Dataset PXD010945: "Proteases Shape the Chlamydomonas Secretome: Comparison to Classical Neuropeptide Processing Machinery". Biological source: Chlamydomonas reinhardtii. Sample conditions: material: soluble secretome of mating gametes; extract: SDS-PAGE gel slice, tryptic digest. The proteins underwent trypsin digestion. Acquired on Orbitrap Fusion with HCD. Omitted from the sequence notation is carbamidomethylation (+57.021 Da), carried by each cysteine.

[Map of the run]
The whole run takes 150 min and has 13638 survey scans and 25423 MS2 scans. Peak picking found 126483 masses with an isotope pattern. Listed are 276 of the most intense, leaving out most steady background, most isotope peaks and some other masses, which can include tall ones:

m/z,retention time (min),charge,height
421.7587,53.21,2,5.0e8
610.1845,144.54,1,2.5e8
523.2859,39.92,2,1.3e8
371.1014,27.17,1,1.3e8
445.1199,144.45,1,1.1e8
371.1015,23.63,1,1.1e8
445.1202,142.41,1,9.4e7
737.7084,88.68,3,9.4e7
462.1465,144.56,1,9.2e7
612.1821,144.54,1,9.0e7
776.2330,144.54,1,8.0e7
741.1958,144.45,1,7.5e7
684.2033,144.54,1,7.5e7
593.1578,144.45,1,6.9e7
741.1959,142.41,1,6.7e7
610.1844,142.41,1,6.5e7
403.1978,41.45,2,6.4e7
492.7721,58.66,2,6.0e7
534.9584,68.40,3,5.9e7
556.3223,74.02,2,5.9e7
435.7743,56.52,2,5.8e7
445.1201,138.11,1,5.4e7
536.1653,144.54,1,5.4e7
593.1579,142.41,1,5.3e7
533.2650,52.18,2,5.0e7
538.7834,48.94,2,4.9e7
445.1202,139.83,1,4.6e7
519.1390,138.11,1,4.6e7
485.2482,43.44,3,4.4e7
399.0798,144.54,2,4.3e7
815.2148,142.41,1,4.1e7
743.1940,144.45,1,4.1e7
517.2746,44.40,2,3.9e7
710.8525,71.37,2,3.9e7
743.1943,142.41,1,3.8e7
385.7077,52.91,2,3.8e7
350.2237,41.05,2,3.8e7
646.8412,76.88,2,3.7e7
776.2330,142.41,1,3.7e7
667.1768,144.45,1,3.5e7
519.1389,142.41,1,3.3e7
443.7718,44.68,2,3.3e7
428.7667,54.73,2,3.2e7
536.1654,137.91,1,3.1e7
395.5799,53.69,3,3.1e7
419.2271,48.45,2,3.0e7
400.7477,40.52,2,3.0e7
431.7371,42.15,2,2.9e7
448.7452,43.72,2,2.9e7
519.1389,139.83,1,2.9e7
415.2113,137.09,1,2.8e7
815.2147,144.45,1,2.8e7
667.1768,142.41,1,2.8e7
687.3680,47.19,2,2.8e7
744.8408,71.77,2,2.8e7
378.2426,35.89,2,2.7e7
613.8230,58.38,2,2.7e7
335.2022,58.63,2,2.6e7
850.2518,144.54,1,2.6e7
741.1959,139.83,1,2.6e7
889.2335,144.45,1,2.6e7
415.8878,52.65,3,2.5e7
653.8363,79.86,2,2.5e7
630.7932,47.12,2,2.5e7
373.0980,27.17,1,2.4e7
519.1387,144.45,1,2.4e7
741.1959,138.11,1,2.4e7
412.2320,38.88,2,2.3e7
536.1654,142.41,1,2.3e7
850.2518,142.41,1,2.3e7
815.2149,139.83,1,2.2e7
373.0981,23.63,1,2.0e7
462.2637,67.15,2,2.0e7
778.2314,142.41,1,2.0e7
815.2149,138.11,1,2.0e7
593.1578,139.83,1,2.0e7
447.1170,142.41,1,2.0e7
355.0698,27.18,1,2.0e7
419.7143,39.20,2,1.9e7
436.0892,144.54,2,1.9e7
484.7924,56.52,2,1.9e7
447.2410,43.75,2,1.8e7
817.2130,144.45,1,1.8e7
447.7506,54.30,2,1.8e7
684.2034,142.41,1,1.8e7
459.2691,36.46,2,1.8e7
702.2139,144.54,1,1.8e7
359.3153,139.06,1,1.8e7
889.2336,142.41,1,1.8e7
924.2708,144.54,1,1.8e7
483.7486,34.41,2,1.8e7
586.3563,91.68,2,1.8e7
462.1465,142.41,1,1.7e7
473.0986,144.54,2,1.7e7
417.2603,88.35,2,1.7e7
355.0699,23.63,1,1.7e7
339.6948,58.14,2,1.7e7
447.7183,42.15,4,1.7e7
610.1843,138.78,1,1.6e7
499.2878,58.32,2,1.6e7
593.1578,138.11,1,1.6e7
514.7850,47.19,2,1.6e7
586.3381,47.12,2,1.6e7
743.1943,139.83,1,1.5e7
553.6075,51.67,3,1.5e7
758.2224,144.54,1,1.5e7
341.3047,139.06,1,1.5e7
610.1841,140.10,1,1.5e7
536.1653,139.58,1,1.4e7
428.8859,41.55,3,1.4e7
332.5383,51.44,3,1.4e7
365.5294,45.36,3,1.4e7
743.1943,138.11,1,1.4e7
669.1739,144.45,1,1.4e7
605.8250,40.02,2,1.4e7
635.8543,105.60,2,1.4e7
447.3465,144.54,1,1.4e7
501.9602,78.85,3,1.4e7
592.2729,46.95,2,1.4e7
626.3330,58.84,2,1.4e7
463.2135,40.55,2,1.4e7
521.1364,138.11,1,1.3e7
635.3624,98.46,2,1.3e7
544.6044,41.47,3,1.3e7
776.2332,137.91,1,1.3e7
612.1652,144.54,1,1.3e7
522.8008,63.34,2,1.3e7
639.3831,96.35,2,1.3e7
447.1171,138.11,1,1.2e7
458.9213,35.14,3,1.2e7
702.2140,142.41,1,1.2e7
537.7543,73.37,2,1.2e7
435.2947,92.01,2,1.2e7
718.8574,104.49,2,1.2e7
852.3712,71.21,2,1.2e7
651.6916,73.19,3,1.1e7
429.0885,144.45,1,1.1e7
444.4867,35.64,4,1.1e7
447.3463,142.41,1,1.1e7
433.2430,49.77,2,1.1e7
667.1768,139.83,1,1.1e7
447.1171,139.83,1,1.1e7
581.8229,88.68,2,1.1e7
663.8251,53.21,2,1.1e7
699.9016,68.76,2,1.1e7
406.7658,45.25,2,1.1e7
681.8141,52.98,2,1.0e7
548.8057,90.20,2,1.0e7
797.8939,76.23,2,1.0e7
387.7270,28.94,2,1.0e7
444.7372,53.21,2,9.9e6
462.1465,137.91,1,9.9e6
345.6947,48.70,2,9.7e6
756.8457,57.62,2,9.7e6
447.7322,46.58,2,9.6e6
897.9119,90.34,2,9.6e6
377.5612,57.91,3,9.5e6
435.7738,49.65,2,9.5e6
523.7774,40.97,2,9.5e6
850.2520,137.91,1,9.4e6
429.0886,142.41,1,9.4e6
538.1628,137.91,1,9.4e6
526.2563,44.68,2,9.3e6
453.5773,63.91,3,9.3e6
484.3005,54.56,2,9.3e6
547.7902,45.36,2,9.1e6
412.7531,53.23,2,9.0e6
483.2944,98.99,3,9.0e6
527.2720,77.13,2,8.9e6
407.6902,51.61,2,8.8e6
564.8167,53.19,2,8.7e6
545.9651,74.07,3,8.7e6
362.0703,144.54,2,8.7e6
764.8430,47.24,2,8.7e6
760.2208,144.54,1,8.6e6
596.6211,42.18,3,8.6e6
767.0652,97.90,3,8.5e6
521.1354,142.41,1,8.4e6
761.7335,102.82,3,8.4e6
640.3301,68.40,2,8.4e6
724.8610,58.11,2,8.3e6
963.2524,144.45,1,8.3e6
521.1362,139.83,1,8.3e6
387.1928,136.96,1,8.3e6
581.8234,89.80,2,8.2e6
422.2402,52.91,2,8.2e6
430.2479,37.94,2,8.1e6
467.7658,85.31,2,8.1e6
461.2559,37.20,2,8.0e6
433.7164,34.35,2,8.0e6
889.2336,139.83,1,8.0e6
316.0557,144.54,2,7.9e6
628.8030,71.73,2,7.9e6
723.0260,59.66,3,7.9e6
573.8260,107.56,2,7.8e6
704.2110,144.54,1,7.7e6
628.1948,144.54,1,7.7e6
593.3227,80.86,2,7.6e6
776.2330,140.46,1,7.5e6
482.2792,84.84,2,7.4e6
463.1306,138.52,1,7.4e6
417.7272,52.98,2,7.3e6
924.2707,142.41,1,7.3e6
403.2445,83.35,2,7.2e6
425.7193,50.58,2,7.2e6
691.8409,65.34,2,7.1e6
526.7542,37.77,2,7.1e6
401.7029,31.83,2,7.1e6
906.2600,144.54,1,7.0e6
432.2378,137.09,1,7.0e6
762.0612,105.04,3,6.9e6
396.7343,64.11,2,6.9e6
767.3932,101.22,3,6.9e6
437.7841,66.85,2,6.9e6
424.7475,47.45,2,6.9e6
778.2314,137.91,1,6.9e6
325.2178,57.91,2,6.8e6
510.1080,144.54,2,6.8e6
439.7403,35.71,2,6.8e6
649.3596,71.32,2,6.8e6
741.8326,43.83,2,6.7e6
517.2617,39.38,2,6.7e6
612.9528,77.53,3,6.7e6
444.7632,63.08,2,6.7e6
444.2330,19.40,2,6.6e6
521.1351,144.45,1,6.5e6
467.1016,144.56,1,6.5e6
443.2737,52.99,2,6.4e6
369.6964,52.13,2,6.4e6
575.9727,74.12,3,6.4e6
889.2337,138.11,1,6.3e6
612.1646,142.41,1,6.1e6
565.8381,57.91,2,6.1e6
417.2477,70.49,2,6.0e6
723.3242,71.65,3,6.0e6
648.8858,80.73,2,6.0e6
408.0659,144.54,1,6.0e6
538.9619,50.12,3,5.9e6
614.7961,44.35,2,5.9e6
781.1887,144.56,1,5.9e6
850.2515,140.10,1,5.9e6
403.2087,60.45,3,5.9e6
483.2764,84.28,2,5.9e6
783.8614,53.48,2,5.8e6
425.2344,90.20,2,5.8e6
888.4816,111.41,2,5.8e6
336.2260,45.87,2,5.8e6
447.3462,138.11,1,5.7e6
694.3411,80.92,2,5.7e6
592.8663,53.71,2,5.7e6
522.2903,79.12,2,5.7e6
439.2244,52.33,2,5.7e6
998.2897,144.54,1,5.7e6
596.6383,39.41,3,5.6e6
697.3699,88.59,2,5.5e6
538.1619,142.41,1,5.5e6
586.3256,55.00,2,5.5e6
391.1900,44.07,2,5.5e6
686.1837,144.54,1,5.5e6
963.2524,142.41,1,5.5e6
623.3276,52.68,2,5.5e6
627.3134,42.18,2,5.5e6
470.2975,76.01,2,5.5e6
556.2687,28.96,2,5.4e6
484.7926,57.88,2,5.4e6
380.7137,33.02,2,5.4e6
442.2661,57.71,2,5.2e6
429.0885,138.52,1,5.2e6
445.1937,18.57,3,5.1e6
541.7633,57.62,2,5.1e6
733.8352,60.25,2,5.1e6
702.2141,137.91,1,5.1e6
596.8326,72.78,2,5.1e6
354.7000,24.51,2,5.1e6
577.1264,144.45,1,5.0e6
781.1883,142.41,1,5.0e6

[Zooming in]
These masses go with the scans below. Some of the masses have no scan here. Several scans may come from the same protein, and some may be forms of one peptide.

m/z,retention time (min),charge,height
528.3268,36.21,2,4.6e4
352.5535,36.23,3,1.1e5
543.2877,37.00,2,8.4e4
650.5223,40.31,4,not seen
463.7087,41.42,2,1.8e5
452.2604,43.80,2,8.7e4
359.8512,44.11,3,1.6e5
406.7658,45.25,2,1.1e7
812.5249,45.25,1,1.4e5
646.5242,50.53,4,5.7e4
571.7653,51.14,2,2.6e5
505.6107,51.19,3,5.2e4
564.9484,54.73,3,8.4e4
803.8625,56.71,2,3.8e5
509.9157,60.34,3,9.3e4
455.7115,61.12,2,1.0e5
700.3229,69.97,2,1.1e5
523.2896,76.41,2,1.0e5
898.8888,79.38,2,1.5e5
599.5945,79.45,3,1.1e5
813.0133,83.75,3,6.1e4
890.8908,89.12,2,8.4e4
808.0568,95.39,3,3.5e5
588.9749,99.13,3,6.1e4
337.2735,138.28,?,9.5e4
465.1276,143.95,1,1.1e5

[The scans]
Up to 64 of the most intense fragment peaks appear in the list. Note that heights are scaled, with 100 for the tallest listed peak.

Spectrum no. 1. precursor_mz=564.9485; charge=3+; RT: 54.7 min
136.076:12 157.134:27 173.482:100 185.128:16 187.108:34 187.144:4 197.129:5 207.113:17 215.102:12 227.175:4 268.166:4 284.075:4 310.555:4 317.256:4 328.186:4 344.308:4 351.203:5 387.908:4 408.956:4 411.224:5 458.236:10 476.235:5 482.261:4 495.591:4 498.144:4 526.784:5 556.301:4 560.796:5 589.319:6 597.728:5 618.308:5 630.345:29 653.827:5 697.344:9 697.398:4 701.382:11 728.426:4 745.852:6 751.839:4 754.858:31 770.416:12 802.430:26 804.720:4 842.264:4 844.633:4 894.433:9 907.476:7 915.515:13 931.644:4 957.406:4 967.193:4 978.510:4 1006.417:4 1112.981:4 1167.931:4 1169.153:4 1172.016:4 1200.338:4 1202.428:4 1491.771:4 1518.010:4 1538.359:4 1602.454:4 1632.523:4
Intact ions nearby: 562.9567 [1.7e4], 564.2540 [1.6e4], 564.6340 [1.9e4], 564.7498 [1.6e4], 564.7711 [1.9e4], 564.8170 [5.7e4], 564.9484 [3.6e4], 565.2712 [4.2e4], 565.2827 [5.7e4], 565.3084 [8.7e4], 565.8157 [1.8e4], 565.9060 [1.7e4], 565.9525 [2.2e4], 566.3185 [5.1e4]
Peak identities: 157.134 -> a2; 185.128 -> b2; 458.236 -> y4; 560.796 -> y12++; 618.308 -> b14++; 653.827 -> y14++; 697.344 -> y15++; 745.852 -> y16-H2O++; 754.858 -> y16++; 770.416 -> y8; 907.476 -> y9; 978.510 -> y10
Likeliest peptide: ALDSADAAAHGLAAPGER
Estimated confidence: good, 90%
Other candidates: n/a
Probable second peptide in the scan: DVLTAPGTEVK/2 at m/z 565.31, with 215.102 -> b2; 328.186 -> b3; 630.345 -> y6; 701.382 -> y7; 802.430 -> y8; 915.515 -> y9

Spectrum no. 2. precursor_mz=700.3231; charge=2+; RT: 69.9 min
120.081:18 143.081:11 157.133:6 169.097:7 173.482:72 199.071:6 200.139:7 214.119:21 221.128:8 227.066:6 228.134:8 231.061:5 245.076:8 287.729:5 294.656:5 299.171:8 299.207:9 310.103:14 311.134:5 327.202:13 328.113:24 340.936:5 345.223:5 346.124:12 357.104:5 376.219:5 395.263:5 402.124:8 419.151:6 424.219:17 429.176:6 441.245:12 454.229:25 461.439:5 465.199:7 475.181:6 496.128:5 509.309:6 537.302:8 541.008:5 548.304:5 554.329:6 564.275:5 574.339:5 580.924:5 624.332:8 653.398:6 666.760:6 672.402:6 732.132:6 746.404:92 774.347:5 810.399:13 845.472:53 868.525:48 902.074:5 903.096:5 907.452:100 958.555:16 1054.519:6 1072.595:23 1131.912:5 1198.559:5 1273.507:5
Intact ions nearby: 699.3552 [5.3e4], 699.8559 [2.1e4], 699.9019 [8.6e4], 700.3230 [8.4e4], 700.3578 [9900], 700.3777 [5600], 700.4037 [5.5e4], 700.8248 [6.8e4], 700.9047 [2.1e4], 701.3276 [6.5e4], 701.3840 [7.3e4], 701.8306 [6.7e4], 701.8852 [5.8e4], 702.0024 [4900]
Peak identities: 120.081 -> imm. F; 200.139 -> y2-H2O; 227.066 -> b2-H2O; 245.076 -> b2; 328.113 -> b3-H2O; 346.124 -> b3; 376.219 -> y4; 454.229 -> y9++; 475.181 -> b4-H2O; 624.332 -> y6; 810.399 -> y8; 907.452 -> y9; 1054.519 -> y10
Likeliest peptide: EDTFPGEFTTGAK
Estimated confidence: firm, 99%
Other candidates: n/a
Probable second peptide in the scan: DDNGQPVVLDAVR/2 at m/z 699.36, with 231.061 -> b2; 345.223 -> y3; 402.124 -> b4; 672.402 -> y6; 868.525 -> y8

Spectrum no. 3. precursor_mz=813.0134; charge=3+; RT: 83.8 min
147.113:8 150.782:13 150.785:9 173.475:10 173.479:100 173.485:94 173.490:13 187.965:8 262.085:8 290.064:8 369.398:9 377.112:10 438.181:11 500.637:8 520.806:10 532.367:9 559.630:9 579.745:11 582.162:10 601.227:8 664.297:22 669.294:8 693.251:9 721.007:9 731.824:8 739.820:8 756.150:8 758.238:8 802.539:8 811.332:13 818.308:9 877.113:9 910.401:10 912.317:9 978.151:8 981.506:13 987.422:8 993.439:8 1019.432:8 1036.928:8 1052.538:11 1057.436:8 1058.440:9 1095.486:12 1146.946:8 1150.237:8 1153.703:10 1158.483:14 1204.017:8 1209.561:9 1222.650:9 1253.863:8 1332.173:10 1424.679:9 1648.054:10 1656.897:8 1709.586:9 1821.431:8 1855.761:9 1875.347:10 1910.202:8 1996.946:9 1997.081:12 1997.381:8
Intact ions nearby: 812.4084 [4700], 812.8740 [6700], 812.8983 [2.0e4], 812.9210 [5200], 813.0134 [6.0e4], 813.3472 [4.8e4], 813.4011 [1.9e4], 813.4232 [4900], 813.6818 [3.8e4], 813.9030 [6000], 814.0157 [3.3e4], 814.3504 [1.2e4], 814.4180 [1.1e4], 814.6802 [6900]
Peak identities: 147.113 -> y1; 262.085 -> b2; 377.112 -> b3; 579.745 -> y10++; 664.297 -> y6; 693.251 -> b6; 811.332 -> y7; 910.401 -> y8; 993.439 -> y9-CH4SO; 1057.436 -> y9; 1058.440 -> y9 13C; 1158.483 -> y10
Likeliest peptide: CTDQSTSIDASLTM(ox)VM(ox)GDDMVK
Estimated confidence: good, 90%
Other candidates: n/a

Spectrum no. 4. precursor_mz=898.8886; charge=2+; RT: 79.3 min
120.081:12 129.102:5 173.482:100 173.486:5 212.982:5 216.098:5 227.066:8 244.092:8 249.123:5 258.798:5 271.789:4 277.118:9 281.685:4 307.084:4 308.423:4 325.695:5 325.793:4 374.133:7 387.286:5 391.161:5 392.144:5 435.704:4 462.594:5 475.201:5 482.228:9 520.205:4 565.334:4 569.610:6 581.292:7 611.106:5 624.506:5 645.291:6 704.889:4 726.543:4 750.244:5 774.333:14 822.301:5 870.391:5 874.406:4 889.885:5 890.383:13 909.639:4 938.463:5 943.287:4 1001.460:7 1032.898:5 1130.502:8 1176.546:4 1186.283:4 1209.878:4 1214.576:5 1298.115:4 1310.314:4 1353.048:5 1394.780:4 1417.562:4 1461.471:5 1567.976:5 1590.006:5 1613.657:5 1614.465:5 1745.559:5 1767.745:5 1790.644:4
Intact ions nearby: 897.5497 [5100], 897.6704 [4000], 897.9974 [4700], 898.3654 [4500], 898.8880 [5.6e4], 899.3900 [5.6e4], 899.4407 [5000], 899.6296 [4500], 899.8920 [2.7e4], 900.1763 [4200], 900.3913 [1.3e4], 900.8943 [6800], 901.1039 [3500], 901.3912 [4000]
Peak identities: 120.081 -> imm. F; 129.102 -> y1-H2O; 216.098 -> a2; 227.066 -> b2-NH3; 244.092 -> b2; 277.118 -> y2-NH3; 374.133 -> b3-NH3; 391.161 -> b3; 392.144 -> int DFE; 482.228 -> y4; 520.205 -> b4; 581.292 -> y5-CH4SO; 645.291 -> y5; 774.333 -> y6; 889.885 -> precursor-H2O++; 1001.460 -> y8; 1130.502 -> y9
Likeliest peptide: QDFEFEQVEYSTM(ox)K
Estimated confidence: firm, 99%
Other candidates: n/a

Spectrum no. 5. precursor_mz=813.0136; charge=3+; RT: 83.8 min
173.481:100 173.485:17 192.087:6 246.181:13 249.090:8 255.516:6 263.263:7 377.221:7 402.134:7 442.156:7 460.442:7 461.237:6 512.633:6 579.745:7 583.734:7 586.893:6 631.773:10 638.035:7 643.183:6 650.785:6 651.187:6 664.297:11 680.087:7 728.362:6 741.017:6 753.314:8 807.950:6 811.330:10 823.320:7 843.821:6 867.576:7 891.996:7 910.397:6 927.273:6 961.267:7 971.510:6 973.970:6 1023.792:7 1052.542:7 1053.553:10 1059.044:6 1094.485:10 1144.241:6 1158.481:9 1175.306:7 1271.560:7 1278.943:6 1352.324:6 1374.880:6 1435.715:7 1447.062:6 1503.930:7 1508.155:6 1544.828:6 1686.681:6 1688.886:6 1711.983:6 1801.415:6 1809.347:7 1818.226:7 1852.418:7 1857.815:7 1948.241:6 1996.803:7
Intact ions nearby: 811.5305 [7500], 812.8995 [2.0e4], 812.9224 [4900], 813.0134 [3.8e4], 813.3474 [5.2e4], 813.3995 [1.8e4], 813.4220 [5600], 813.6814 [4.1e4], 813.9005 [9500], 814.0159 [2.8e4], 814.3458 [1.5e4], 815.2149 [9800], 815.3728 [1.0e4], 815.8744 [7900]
The same precursor as scan 3 and at about the same time. Shared peaks include that scan's y6, y7, y8, y10 and y10++.
Peak identities: 246.181 -> y2; 377.221 -> y3; 579.745 -> y10++; 664.297 -> y6; 811.330 -> y7; 910.397 -> y8; 1094.485 -> y10-CH4SO; 1158.481 -> y10; 1271.560 -> y11; 1996.803 -> b19-CH4SO
Likeliest peptide: CTDQSTSIDASLTM(ox)VM(ox)GDDMVK
Estimated confidence: good, 90%
Other candidates: n/a

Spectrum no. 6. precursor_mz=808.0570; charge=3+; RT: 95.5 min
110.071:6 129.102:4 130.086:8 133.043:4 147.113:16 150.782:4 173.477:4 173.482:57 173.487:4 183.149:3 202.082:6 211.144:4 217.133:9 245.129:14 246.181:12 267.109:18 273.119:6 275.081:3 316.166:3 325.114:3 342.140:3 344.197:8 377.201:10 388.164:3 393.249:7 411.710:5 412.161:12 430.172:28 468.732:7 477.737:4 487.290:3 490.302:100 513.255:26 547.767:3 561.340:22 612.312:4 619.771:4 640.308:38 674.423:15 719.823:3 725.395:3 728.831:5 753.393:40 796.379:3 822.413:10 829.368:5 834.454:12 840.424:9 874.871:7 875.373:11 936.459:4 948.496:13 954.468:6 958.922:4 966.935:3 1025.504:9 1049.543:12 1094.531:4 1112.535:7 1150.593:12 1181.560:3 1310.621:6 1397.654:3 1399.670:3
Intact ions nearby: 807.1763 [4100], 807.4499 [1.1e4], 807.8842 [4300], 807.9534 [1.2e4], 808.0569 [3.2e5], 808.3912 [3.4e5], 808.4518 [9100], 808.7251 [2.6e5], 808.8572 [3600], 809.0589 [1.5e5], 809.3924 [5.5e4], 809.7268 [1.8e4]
Peak identities: 110.071 -> imm. H; 129.102 -> y1-H2O; 130.086 -> y1-NH3; 133.043 -> imm. C(cam); 147.113 -> y1; 183.149 -> int PI-CO; 202.082 -> int SN; 211.144 -> int PI; 217.133 -> int PF-CO; 245.129 -> int PF; 246.181 -> y2; 267.109 -> b2; 273.119 -> int SNA; 275.081 -> int NC; 316.166 -> int APF; 344.197 -> int PFV; 377.201 -> b6++; 388.164 -> int NCL; 393.249 -> y3; 411.710 -> b7-H2O++; 412.161 -> b3-H2O; 430.172 -> b3; 468.732 -> b8-H2O++; 477.737 -> b8++; 487.290 -> int YPII; 490.302 -> y4; 513.255 -> b9++; 547.767 -> b10-H2O++; 561.340 -> y5; 612.312 -> a5; 640.308 -> b5; 674.423 -> y6; 725.395 -> a6; 728.831 -> b13-H2O++; 753.393 -> b6; 822.413 -> b7-H2O; 834.454 -> y7; 840.424 -> b7; 874.871 -> b15++; 875.373 -> b15++ 13C; 936.459 -> b8-H2O; 948.496 -> y8; 954.468 -> b8; 966.935 -> b17++; 1025.504 -> b9; 1049.543 -> y9; 1094.531 -> b10-H2O; 1112.535 -> b10; 1150.593 -> y10; 1310.621 -> y11; 1397.654 -> y12
Likeliest peptide: HEYPIISNASCTTNCLAPFVK
Estimated confidence: firm, 99%
Other candidates: n/a

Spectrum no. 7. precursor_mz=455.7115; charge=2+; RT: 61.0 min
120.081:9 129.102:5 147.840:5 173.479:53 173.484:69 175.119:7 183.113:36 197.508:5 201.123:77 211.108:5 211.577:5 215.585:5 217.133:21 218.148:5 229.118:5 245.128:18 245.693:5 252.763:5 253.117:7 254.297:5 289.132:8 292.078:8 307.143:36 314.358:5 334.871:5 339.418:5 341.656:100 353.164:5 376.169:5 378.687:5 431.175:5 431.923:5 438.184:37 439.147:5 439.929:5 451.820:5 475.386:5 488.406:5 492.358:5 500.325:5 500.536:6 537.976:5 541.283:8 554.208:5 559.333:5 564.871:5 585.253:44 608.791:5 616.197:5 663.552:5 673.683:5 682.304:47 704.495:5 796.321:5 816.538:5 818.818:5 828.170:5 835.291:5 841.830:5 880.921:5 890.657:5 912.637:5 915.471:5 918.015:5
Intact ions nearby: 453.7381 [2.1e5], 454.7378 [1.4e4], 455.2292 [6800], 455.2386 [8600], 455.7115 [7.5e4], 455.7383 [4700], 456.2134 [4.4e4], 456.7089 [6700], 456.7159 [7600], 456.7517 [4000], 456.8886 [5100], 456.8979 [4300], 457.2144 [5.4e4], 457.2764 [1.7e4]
Peak identities: 120.081 -> imm. F; 129.102 -> y1-H2O; 201.123 -> a2; 211.108 -> b2-H2O; 217.133 -> int PF-CO; 229.118 -> b2; 245.128 -> int PF; 289.132 -> y2-H2O; 292.078 -> int MC; 307.143 -> y2; 341.656 -> y5++; 376.169 -> int PFM; 438.184 -> y3; 439.147 -> int FMC; 585.253 -> y4; 682.304 -> y5
Likeliest peptide: EVPFMCK
Estimated confidence: good, 95%
Other candidates: n/a

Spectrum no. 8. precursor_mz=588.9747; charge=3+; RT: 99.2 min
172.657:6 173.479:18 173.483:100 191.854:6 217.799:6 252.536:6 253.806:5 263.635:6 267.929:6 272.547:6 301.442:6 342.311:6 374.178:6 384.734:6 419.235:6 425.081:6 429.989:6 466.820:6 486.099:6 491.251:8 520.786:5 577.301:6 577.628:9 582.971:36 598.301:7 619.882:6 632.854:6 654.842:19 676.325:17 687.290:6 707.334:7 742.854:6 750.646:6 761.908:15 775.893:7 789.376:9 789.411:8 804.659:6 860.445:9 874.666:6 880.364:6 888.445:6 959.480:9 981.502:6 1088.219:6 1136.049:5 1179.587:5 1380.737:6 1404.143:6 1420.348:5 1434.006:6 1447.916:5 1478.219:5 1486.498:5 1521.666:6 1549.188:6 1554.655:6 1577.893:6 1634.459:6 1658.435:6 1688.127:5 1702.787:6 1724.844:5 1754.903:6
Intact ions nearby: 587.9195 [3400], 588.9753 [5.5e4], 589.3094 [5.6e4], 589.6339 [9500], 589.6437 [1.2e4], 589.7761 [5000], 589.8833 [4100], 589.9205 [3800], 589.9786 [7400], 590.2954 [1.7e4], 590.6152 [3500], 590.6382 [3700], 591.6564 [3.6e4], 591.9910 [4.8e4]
Peak identities: 520.786 -> y11-H2O++; 582.971 -> precursor-H2O+++; 598.301 -> y12++; 654.842 -> y13++; 676.325 -> y7; 707.334 -> b6; 761.908 -> y15++; 789.376 -> b7-NH3; 789.411 -> y8; 860.445 -> y9; 888.445 -> b8-NH3; 959.480 -> b9-NH3
Likeliest peptide: QNTLLDVVAINDSGGVK with a sodium ion in place of a proton (+21.982 Da) (unlocalised)
Estimated confidence: tentative, 40%
Other candidates: n/a

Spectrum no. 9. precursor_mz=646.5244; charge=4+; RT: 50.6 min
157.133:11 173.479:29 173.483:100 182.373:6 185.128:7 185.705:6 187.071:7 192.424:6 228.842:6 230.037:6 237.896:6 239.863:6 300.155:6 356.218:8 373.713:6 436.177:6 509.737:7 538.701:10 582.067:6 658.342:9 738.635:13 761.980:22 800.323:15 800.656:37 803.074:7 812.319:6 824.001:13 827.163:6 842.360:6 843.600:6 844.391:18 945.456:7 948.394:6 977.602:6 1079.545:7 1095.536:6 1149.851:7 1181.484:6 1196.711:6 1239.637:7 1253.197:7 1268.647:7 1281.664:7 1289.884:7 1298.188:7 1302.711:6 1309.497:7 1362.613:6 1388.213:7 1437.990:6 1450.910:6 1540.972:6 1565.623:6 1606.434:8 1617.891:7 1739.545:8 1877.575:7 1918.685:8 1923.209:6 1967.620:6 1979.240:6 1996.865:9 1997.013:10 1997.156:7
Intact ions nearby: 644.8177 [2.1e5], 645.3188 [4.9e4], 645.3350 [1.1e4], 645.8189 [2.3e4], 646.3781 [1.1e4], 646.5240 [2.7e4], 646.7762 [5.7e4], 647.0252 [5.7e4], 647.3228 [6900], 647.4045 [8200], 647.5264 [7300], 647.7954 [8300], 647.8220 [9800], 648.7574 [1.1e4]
Peak identities: 157.133 -> a2; 185.128 -> b2; 300.155 -> b3; 761.980 -> y19+++; 800.323 -> y20+++; 800.656 -> y20+++ 13C; 824.001 -> y21+++; 844.391 -> y7; 948.394 -> y15++
Likeliest peptide: LADAAMDQHWSTHCDPNNSEQR
Estimated confidence: tentative, 60%
Other candidates: n/a

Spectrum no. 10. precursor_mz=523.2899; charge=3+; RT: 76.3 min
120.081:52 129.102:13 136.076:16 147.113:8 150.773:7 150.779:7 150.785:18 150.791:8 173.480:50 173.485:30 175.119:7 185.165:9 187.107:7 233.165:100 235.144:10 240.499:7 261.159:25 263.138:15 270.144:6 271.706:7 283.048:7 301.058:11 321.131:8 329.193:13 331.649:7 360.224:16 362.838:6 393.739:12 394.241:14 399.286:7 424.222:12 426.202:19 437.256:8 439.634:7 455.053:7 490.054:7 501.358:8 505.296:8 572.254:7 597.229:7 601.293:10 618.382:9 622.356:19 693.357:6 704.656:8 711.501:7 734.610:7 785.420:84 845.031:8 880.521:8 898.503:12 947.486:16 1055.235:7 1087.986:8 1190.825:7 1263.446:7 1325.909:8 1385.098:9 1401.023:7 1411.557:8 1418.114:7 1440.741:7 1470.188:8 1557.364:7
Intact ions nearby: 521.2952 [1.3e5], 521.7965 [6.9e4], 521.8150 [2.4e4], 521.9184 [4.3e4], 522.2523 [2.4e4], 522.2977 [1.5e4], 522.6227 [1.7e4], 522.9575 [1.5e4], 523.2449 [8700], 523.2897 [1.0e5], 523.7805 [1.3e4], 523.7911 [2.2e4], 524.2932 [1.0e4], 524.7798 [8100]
Peak identities: 129.102 -> y1-H2O; 147.113 -> y1; 393.739 -> y8++; 394.241 -> y8++ 13C; 437.256 -> y9++; 505.296 -> y5; 618.382 -> y6; 693.357 -> b8
Likeliest peptide: APVADAPASPALSALSK via the M+2 peak
Estimated confidence: fair, 65%
Other candidates: n/a

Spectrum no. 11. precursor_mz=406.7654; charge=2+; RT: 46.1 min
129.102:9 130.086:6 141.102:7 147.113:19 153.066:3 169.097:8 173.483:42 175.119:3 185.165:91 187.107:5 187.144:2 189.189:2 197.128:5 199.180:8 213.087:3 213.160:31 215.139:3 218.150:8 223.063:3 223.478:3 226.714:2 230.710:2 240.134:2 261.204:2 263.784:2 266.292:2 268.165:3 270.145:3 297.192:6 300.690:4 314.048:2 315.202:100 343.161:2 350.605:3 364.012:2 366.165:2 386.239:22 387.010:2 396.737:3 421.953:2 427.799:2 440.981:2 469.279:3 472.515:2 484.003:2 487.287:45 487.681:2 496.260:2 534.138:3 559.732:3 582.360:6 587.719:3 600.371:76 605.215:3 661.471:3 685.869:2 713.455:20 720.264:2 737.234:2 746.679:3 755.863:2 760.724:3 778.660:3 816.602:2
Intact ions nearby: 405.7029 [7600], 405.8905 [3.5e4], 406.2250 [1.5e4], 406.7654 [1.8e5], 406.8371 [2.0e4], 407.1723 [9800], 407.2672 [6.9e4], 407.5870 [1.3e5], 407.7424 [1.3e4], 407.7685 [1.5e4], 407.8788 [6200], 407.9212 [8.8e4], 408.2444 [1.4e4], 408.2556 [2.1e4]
Peak identities: 129.102 -> y1-H2O; 130.086 -> y1-NH3; 141.102 -> int AP-CO; 147.113 -> y1; 169.097 -> int AP; 185.165 -> a2; 187.144 -> int IT-CO; 197.128 -> int IT-H2O; 213.160 -> b2; 215.139 -> int IT; 218.150 -> y2; 240.134 -> int APA; 270.145 -> int TAP; 297.192 -> y3-H2O; 300.690 -> y6++; 315.202 -> y3; 386.239 -> y4; 469.279 -> y5-H2O; 487.287 -> y5; 582.360 -> y6-H2O; 600.371 -> y6; 713.455 -> y7
Likeliest peptide: VLITAPAK
Estimated confidence: firm, 99%
Other candidates: n/a

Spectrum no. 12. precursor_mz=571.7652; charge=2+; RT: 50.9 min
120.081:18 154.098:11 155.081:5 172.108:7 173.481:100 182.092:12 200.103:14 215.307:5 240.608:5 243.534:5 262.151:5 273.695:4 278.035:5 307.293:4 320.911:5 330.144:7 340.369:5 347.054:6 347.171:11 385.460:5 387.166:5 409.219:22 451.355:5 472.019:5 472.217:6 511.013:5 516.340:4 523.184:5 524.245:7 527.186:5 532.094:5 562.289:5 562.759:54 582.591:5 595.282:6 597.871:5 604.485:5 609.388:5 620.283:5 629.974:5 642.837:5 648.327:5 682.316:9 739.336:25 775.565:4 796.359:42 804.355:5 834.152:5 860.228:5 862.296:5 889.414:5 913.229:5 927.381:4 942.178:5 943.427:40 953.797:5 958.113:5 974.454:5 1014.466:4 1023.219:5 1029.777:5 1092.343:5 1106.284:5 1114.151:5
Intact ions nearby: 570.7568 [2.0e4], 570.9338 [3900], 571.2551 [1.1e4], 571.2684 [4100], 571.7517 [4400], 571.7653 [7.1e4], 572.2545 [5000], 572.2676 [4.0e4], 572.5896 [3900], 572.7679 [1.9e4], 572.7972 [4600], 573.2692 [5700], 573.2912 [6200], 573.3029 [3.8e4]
Peak identities: 120.081 -> imm. F; 172.108 -> a2; 182.092 -> b2-H2O; 200.103 -> b2; 262.151 -> y2; 330.144 -> b3-NH3; 347.171 -> b3; 387.166 -> b4-NH3; 409.219 -> y3; 472.217 -> y9++; 524.245 -> y4; 562.759 -> precursor-H2O++; 595.282 -> y5; 682.316 -> y6; 739.336 -> y7; 796.359 -> y8; 943.427 -> y9; 1014.466 -> y10
Likeliest peptide: QAFGGSADFSR
Estimated confidence: firm, 99%
Other candidates: n/a

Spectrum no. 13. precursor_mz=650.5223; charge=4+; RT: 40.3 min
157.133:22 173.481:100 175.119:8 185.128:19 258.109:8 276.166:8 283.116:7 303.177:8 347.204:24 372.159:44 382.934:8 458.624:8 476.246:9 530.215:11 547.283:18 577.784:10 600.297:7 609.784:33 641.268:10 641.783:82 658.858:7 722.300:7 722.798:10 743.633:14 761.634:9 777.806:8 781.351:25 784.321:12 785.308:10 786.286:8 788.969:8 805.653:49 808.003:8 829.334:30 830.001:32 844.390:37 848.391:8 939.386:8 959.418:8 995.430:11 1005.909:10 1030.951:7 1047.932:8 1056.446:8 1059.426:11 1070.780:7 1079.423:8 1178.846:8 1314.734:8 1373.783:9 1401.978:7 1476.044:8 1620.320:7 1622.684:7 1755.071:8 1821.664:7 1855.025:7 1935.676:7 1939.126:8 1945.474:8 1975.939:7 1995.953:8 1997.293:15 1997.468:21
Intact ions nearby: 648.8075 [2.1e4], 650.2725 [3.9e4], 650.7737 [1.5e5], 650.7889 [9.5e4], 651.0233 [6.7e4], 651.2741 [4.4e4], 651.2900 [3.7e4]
Peak identities: 157.133 -> a2; 175.119 -> y1; 185.128 -> b2; 258.109 -> int ADA; 303.177 -> y2; 722.798 -> y12++; 743.633 -> y18+++; 805.653 -> y20+++; 829.334 -> y21+++; 844.390 -> y7; 939.386 -> y15-H2O++; 959.418 -> y8; 1005.909 -> y16++; 1079.423 -> y17++
Likeliest peptide: LADAAM(ox)DQHWSTHCDPNNSEQR
Estimated confidence: good, 90%
Other candidates: n/a
Probable second peptide in the scan: QLM(ox)MSM(ox)AEATR/2 at m/z 650.79, with 276.166 -> y2; 347.204 -> y3; 476.246 -> y4; 547.283 -> y5; 781.351 -> y7; 1059.426 -> y9

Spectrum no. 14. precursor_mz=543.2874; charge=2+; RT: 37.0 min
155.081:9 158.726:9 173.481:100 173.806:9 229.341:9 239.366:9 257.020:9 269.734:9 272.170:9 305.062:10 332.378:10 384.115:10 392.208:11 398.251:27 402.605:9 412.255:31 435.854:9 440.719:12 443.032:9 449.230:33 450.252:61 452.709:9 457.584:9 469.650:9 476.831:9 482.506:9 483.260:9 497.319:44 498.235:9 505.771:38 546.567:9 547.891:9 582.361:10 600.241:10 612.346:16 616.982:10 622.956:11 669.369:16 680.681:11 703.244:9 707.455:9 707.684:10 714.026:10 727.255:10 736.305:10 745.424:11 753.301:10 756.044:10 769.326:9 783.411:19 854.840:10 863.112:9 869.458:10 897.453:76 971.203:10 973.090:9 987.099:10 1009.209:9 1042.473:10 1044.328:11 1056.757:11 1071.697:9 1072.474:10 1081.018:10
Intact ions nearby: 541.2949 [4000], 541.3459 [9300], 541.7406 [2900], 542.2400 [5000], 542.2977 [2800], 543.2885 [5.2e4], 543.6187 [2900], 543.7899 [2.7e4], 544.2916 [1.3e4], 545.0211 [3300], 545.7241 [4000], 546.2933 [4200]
Peak identities: 392.208 -> b8++; 398.251 -> b4; 440.719 -> b9-NH3++; 449.230 -> b9++; 497.319 -> b5; 505.771 -> b10++; 612.346 -> b6; 669.369 -> b7; 783.411 -> b8; 869.458 -> a9; 897.453 -> b9
Likeliest peptide: RVAAVN(deam)GNNLG
Estimated confidence: firm, 99%
Other candidates: n/a

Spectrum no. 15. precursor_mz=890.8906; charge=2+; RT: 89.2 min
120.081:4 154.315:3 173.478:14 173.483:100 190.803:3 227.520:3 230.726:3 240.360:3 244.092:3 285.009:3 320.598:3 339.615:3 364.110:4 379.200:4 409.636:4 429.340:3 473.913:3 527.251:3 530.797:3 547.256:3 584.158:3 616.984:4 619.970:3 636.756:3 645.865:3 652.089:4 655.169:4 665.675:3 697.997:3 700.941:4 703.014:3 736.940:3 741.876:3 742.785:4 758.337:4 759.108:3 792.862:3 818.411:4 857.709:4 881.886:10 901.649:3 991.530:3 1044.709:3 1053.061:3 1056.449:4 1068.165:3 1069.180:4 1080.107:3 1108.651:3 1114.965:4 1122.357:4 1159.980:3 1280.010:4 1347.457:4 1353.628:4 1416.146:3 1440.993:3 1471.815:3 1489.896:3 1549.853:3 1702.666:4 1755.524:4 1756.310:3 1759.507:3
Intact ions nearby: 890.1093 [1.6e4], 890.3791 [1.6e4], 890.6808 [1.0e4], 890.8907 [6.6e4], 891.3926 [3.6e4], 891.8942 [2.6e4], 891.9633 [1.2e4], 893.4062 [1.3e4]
Peak identities: 120.081 -> imm. F; 244.092 -> b2; 379.200 -> y3; 758.337 -> y6; 881.886 -> precursor-H2O++
Likeliest peptide: QDFEFEQVEYSTMK
Estimated confidence: tentative, 60%
Other candidates: n/a

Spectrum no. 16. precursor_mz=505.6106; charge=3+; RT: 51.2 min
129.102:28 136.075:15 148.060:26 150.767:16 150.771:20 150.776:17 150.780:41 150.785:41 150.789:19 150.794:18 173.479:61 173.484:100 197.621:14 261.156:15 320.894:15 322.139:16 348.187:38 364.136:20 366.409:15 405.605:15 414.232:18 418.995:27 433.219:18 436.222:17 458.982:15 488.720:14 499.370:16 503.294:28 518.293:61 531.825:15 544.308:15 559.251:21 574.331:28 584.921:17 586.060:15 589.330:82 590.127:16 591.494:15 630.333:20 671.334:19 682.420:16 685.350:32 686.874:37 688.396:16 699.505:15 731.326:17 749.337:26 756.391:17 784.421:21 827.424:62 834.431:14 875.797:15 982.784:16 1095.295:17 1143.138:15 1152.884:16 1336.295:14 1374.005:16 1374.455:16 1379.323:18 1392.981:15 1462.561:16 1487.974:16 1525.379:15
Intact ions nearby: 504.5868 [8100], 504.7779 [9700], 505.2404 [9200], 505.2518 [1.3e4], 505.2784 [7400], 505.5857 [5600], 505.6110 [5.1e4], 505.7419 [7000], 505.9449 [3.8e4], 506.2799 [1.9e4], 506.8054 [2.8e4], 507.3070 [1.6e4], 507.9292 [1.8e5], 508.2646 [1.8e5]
Peak identities: 129.102 -> y1-H2O; 261.156 -> y2; 348.187 -> y3; 414.232 -> int LGDK; 518.293 -> y5; 544.308 -> y11++; 589.330 -> y6; 630.333 -> y13++; 685.350 -> b7; 686.874 -> y14++; 688.396 -> y7; 756.391 -> b8; 827.424 -> b9
Likeliest peptide: AALGDKEAAVAGLSNK
Estimated confidence: firm, 99%
Other candidates: n/a

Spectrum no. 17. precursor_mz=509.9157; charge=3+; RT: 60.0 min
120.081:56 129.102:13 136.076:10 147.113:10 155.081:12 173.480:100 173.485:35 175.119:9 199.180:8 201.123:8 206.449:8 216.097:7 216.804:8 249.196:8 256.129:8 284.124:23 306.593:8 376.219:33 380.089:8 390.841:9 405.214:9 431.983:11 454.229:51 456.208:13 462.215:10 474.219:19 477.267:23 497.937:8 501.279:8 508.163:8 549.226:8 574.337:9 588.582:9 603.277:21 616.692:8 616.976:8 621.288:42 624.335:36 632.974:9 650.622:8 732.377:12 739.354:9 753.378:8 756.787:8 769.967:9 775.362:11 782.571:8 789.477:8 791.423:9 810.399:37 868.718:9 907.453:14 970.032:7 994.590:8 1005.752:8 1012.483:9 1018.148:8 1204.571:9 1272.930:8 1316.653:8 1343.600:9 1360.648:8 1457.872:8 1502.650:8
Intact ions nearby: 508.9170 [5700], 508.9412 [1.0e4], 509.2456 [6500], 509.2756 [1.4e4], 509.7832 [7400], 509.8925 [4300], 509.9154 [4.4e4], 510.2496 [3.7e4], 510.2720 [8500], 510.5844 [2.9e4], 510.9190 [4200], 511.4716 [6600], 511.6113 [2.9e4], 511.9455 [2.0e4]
Compared with scan 2, the neutral mass is about 128.09 Da heavier. The peaks in common include scan 2's y4, y6, y8, y9 and y9++. Moved by the same mass: scan 2's b3 to 474.219 (b4 here).
Peak identities: 120.081 -> imm. F; 129.102 -> y1-H2O; 147.113 -> y1; 155.081 -> int PG; 201.123 -> y2-NH3; 284.124 -> int PGE; 376.219 -> y4; 454.229 -> y9++; 456.208 -> b4-H2O; 474.219 -> b4; 477.267 -> y5; 603.277 -> b5-H2O; 621.288 -> b5; 624.335 -> y6; 753.378 -> y7; 775.362 -> b7; 810.399 -> y8; 907.453 -> y9
Likeliest peptide: KEDTFPGEFTTGAK
Estimated confidence: firm, 99%
Other candidates: n/a

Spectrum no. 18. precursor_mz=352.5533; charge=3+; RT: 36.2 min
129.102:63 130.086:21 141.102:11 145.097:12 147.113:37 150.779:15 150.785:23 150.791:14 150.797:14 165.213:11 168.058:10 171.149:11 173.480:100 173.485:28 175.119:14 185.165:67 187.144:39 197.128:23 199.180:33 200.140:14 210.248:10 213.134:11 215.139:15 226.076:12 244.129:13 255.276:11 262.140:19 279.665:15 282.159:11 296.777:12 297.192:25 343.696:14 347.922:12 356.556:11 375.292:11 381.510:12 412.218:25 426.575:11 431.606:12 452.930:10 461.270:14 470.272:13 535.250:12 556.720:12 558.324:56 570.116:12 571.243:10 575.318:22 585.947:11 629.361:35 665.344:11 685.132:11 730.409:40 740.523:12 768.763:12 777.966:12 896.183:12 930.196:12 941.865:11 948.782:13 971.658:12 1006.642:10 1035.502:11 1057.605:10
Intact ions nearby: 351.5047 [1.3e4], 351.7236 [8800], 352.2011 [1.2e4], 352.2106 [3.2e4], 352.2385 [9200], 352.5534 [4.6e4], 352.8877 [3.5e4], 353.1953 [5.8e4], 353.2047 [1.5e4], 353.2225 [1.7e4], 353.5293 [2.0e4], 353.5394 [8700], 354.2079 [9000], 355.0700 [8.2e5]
Relative to scan 11, the neutral mass is about 243.12 Da heavier. Shared peaks include scan 11's y1. Moved by the same mass: that scan's y2 to 461.270 (y4 here), y3 to 558.324 (y5 here), y4 to 629.361 (y6 here), y5 to 730.409 (y7 here).
Peak identities: 129.102 -> y1-H2O; 130.086 -> y1-NH3; 147.113 -> y1; 185.165 -> a2; 244.129 -> y2-H2O; 262.140 -> y2; 279.665 -> y5++; 297.192 -> int PAK; 412.218 -> int PAKD; 461.270 -> y4; 558.324 -> y5; 629.361 -> y6; 730.409 -> y7
Likeliest peptide: VLITAPAKDK
Estimated confidence: firm, 99%
Other candidates: n/a

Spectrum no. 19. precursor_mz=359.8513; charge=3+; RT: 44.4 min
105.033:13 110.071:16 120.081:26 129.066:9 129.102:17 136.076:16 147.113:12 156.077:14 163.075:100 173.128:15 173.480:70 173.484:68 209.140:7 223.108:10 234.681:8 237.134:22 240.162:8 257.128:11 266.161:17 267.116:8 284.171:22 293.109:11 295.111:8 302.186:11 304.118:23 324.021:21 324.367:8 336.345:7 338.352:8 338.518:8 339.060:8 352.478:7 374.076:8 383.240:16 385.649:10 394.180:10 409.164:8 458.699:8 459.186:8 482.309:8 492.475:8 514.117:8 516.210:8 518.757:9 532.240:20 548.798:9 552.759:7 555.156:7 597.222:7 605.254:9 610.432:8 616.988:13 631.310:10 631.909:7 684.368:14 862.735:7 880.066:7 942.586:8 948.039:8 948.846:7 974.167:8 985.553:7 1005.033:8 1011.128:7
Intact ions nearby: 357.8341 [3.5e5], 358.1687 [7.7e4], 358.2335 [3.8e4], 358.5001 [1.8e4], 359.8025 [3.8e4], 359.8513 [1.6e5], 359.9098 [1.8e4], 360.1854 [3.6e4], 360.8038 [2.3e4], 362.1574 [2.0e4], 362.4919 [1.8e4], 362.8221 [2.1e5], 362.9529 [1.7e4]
Peak identities: 110.071 -> imm. H; 120.081 -> imm. F; 129.102 -> y1-H2O; 147.113 -> y1; 266.161 -> y2-H2O; 267.116 -> a2; 284.171 -> y2; 295.111 -> b2; 338.518 -> precursor-CH4SO+++; 383.240 -> y3; 394.180 -> b3; 482.309 -> y4; 532.240 -> b5-CH4SO; 631.310 -> b6-CH4SO; 684.368 -> y6
Likeliest peptide: M(ox)FVSDVVHK
Estimated confidence: firm, 99%
Other candidates: n/a

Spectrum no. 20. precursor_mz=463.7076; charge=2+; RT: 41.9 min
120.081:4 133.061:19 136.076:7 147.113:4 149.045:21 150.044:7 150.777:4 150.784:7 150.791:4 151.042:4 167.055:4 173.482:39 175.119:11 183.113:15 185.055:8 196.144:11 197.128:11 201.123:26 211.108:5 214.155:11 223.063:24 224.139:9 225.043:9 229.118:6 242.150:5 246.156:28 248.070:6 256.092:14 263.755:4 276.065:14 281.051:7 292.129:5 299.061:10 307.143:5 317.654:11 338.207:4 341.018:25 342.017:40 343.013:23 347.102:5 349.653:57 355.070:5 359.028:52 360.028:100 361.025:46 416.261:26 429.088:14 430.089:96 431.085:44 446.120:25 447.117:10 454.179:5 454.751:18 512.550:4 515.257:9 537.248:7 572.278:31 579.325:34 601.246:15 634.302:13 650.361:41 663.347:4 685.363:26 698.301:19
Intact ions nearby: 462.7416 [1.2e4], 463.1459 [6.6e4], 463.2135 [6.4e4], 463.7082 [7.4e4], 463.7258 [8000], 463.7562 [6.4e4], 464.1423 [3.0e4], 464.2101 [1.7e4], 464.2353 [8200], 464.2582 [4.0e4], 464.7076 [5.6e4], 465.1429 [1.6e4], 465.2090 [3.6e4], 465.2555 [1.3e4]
Relative to scan 7, the neutral mass is about 15.99 Da heavier. Shared peaks include scan 7's b2 and y2. Shifted by that mass, divided by the ion's charge: scan 7's y3 to 454.179, y4 to 601.246, y5 to 698.301, y5++ to 349.653.
Peak identities: 120.081 -> imm. F; 147.113 -> y1; 201.123 -> a2; 211.108 -> b2-H2O; 229.118 -> b2; 307.143 -> y2; 317.654 -> y5-CH4SO++; 349.653 -> y5++; 454.179 -> y3; 537.248 -> y4-CH4SO; 601.246 -> y4; 634.302 -> y5-CH4SO; 698.301 -> y5
Likeliest peptide: EVPFM(ox)CK
Estimated confidence: good, 90%
Other candidates: n/a
Probable second peptide in the scan: DCAYGLAR/2 at m/z 463.21, with 175.119 -> y1; 246.156 -> y2; 276.065 -> b2; 347.102 -> b3; 416.261 -> y4; 579.325 -> y5; 650.361 -> y6

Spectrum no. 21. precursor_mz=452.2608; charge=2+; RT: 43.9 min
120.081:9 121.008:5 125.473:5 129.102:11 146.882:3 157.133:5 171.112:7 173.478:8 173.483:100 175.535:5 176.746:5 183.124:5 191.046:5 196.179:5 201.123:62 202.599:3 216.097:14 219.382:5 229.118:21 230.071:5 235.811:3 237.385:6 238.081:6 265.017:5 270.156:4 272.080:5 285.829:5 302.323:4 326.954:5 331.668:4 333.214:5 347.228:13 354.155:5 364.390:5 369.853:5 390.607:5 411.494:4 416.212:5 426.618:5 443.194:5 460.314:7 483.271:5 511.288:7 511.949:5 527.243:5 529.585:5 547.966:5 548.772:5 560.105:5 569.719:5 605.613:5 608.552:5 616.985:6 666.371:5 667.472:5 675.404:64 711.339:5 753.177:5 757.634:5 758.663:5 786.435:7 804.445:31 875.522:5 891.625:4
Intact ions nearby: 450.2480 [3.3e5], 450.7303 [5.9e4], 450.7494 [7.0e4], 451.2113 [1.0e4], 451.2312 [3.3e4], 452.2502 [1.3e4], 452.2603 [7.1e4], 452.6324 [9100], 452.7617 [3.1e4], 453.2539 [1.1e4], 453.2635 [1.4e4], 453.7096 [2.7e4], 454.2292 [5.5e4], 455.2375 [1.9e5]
Peak identities: 129.102 -> y1-H2O; 201.123 -> a2; 229.118 -> b2; 347.228 -> y3; 416.212 -> int SQLS; 460.314 -> y4; 675.404 -> y6; 786.435 -> y7-H2O; 804.445 -> y7
Likeliest peptide: VESQLSLK
Estimated confidence: good, 95%
Other candidates: n/a

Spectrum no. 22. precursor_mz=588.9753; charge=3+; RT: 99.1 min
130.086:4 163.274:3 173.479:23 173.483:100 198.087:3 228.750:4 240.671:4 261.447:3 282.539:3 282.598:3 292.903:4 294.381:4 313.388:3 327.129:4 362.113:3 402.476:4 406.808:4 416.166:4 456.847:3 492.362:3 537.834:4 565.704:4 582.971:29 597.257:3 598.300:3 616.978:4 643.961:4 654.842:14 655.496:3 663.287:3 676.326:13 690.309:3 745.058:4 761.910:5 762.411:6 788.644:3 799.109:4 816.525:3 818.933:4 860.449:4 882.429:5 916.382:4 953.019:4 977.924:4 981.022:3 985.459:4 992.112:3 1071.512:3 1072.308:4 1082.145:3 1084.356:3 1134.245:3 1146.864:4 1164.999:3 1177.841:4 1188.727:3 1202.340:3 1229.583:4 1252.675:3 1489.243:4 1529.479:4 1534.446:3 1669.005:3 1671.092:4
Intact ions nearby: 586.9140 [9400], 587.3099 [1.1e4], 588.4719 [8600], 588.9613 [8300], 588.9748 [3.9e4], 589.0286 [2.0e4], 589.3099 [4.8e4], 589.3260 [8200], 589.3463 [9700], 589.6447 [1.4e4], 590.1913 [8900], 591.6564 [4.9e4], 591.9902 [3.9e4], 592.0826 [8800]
Peak identities: 130.086 -> y1-NH3; 327.129 -> b3-NH3; 582.971 -> precursor-H2O+++; 598.300 -> y12++; 654.842 -> y13++; 676.326 -> y7; 690.309 -> b6-NH3; 761.910 -> y15++; 762.411 -> y15++ 13C; 818.933 -> y16++; 860.449 -> y9
Likeliest peptide: QNTLLDVVAINDSGGVK plus a sodium ion in place of a proton (+21.982 Da), site not determined
Estimated confidence: tentative, 40%
Other candidates: n/a

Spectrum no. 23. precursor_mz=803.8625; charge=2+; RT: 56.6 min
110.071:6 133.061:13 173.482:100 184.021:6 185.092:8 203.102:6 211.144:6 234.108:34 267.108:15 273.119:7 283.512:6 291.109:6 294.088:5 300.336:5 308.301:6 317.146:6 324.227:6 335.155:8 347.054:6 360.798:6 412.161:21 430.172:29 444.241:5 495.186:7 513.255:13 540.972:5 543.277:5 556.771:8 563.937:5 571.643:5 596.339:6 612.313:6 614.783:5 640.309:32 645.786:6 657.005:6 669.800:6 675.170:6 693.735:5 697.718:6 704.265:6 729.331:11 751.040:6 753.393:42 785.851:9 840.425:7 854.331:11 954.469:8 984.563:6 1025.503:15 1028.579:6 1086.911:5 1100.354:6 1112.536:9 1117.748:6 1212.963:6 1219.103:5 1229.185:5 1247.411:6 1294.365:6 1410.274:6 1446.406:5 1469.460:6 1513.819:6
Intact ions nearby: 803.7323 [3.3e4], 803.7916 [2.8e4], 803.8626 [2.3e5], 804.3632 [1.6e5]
Compared with scan 6, this peptide measures about 815.44 Da lighter. Recurring here: scan 6's b3, b5, b6, b7, b8, b9, b9++ and b10. Shifted by that mass: scan 6's y8 to 133.061 (y1 here), y9 to 234.108 (y2 here), y10 to 335.155 (y3 here), y11 to 495.186 (y4 here).
Peak identities: 110.071 -> imm. H; 133.061 -> y1; 185.092 -> int TT-H2O; 203.102 -> int TT; 211.144 -> int PI; 234.108 -> y2; 267.108 -> b2; 273.119 -> int SNA; 317.146 -> y3-H2O; 324.227 -> int PII; 335.155 -> y3; 412.161 -> b3-H2O; 430.172 -> b3; 495.186 -> y4; 513.255 -> b9++; 556.771 -> b10++; 596.339 -> int PIISNA; 612.313 -> a5; 640.309 -> b5; 753.393 -> b6; 840.425 -> b7; 854.331 -> y8; 954.469 -> b8; 1025.503 -> b9; 1112.536 -> b10
Likeliest peptide: HEYPIISNASCTTN
Estimated confidence: firm, 99%
Other candidates: n/a

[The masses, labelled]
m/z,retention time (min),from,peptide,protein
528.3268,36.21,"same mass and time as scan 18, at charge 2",VLITAPAKDK,GAPA
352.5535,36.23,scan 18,VLITAPAKDK,GAPA
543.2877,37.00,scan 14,RVAAVN(deam)GNNLG,glutathione transferase (A0A2K3CRT9)
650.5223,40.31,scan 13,LADAAM(ox)DQHWSTHCDPNNSEQR,glutathione transferase (A0A2K3CRT9)
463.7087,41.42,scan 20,EVPFM(ox)CK,Serpin domain-containing protein (A0A2K3CV60)
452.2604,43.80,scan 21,VESQLSLK,Serpin domain-containing protein (A0A2K3CV60)
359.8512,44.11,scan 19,M(ox)FVSDVVHK,Serpin domain-containing protein (A0A2K3CV60)
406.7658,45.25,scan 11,VLITAPAK,GAPA
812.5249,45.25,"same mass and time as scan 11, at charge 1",VLITAPAK,GAPA
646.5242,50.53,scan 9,LADAAMDQHWSTHCDPNNSEQR (uncertain),"glutathione transferase (A0A2K3CRT9), if the peptide is right"
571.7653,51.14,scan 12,QAFGGSADFSR,Serpin domain-containing protein (A0A2K3CV60)
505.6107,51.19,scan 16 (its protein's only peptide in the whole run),AALGDKEAAVAGLSNK,Leucine zipper transcription factor-like protein 1 (D5LAZ0) (rests on one peptide)
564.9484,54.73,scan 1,ALDSADAAAHGLAAPGER,USP domain-containing protein (A0A2K3D2Q9)
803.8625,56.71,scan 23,HEYPIISNASCTTN,GAPA
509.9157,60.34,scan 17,KEDTFPGEFTTGAK,Serpin domain-containing protein (A0A2K3CV60)
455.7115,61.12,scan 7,EVPFMCK,Serpin domain-containing protein (A0A2K3CV60)
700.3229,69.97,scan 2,EDTFPGEFTTGAK,Serpin domain-containing protein (A0A2K3CV60)
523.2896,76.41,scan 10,APVADAPASPALSALSK via the M+2 peak (uncertain),"Serpin domain-containing protein (A0A2K3CV60), if the peptide is right"
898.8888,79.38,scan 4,QDFEFEQVEYSTM(ox)K,glutathione transferase (A0A2K3CRT9)
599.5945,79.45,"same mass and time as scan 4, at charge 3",QDFEFEQVEYSTM(ox)K,glutathione transferase (A0A2K3CRT9)
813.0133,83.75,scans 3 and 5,CTDQSTSIDASLTM(ox)VM(ox)GDDMVK,GAPA
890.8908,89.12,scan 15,QDFEFEQVEYSTMK (uncertain),"glutathione transferase (A0A2K3CRT9), if the peptide is right"
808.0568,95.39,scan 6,HEYPIISNASCTTNCLAPFVK,GAPA
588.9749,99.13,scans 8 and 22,"QNTLLDVVAINDSGGVK plus a sodium ion in place of a proton (+21.982 Da), site not determined (only a guess)","GAPA, if the peptide is right"
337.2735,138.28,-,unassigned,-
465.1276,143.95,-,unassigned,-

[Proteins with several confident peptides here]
- Scans 2, 7, 12, 17, 19, 20 and 21: 6 peptides of Serpin domain-containing protein (CHLRE_16g679550v5, A0A2K3CV60). These scans cover residues 194-207, 211-217, 288-295, 305-315 and 321-329 of its 332 residues. Scan 10 may belong here too.
- Scans 3, 5, 6, 11, 18 and 23: 5 peptides of Glyceraldehyde-3-phosphate dehydrogenase A, chloroplastic (GAPA, P50362). These scans cover residues 155-164, 180-200 and 325-346 of its 374 residues. Scans 8 and 22 may belong here too.
- Scans 4, 13 and 14: 3 peptides of glutathione transferase (CHLRE_17g742450v5, A0A2K3CRT9). These scans cover residues 10-23, 94-115 and 195-205 of its 205 residues. Scans 9 and 15 may belong here too.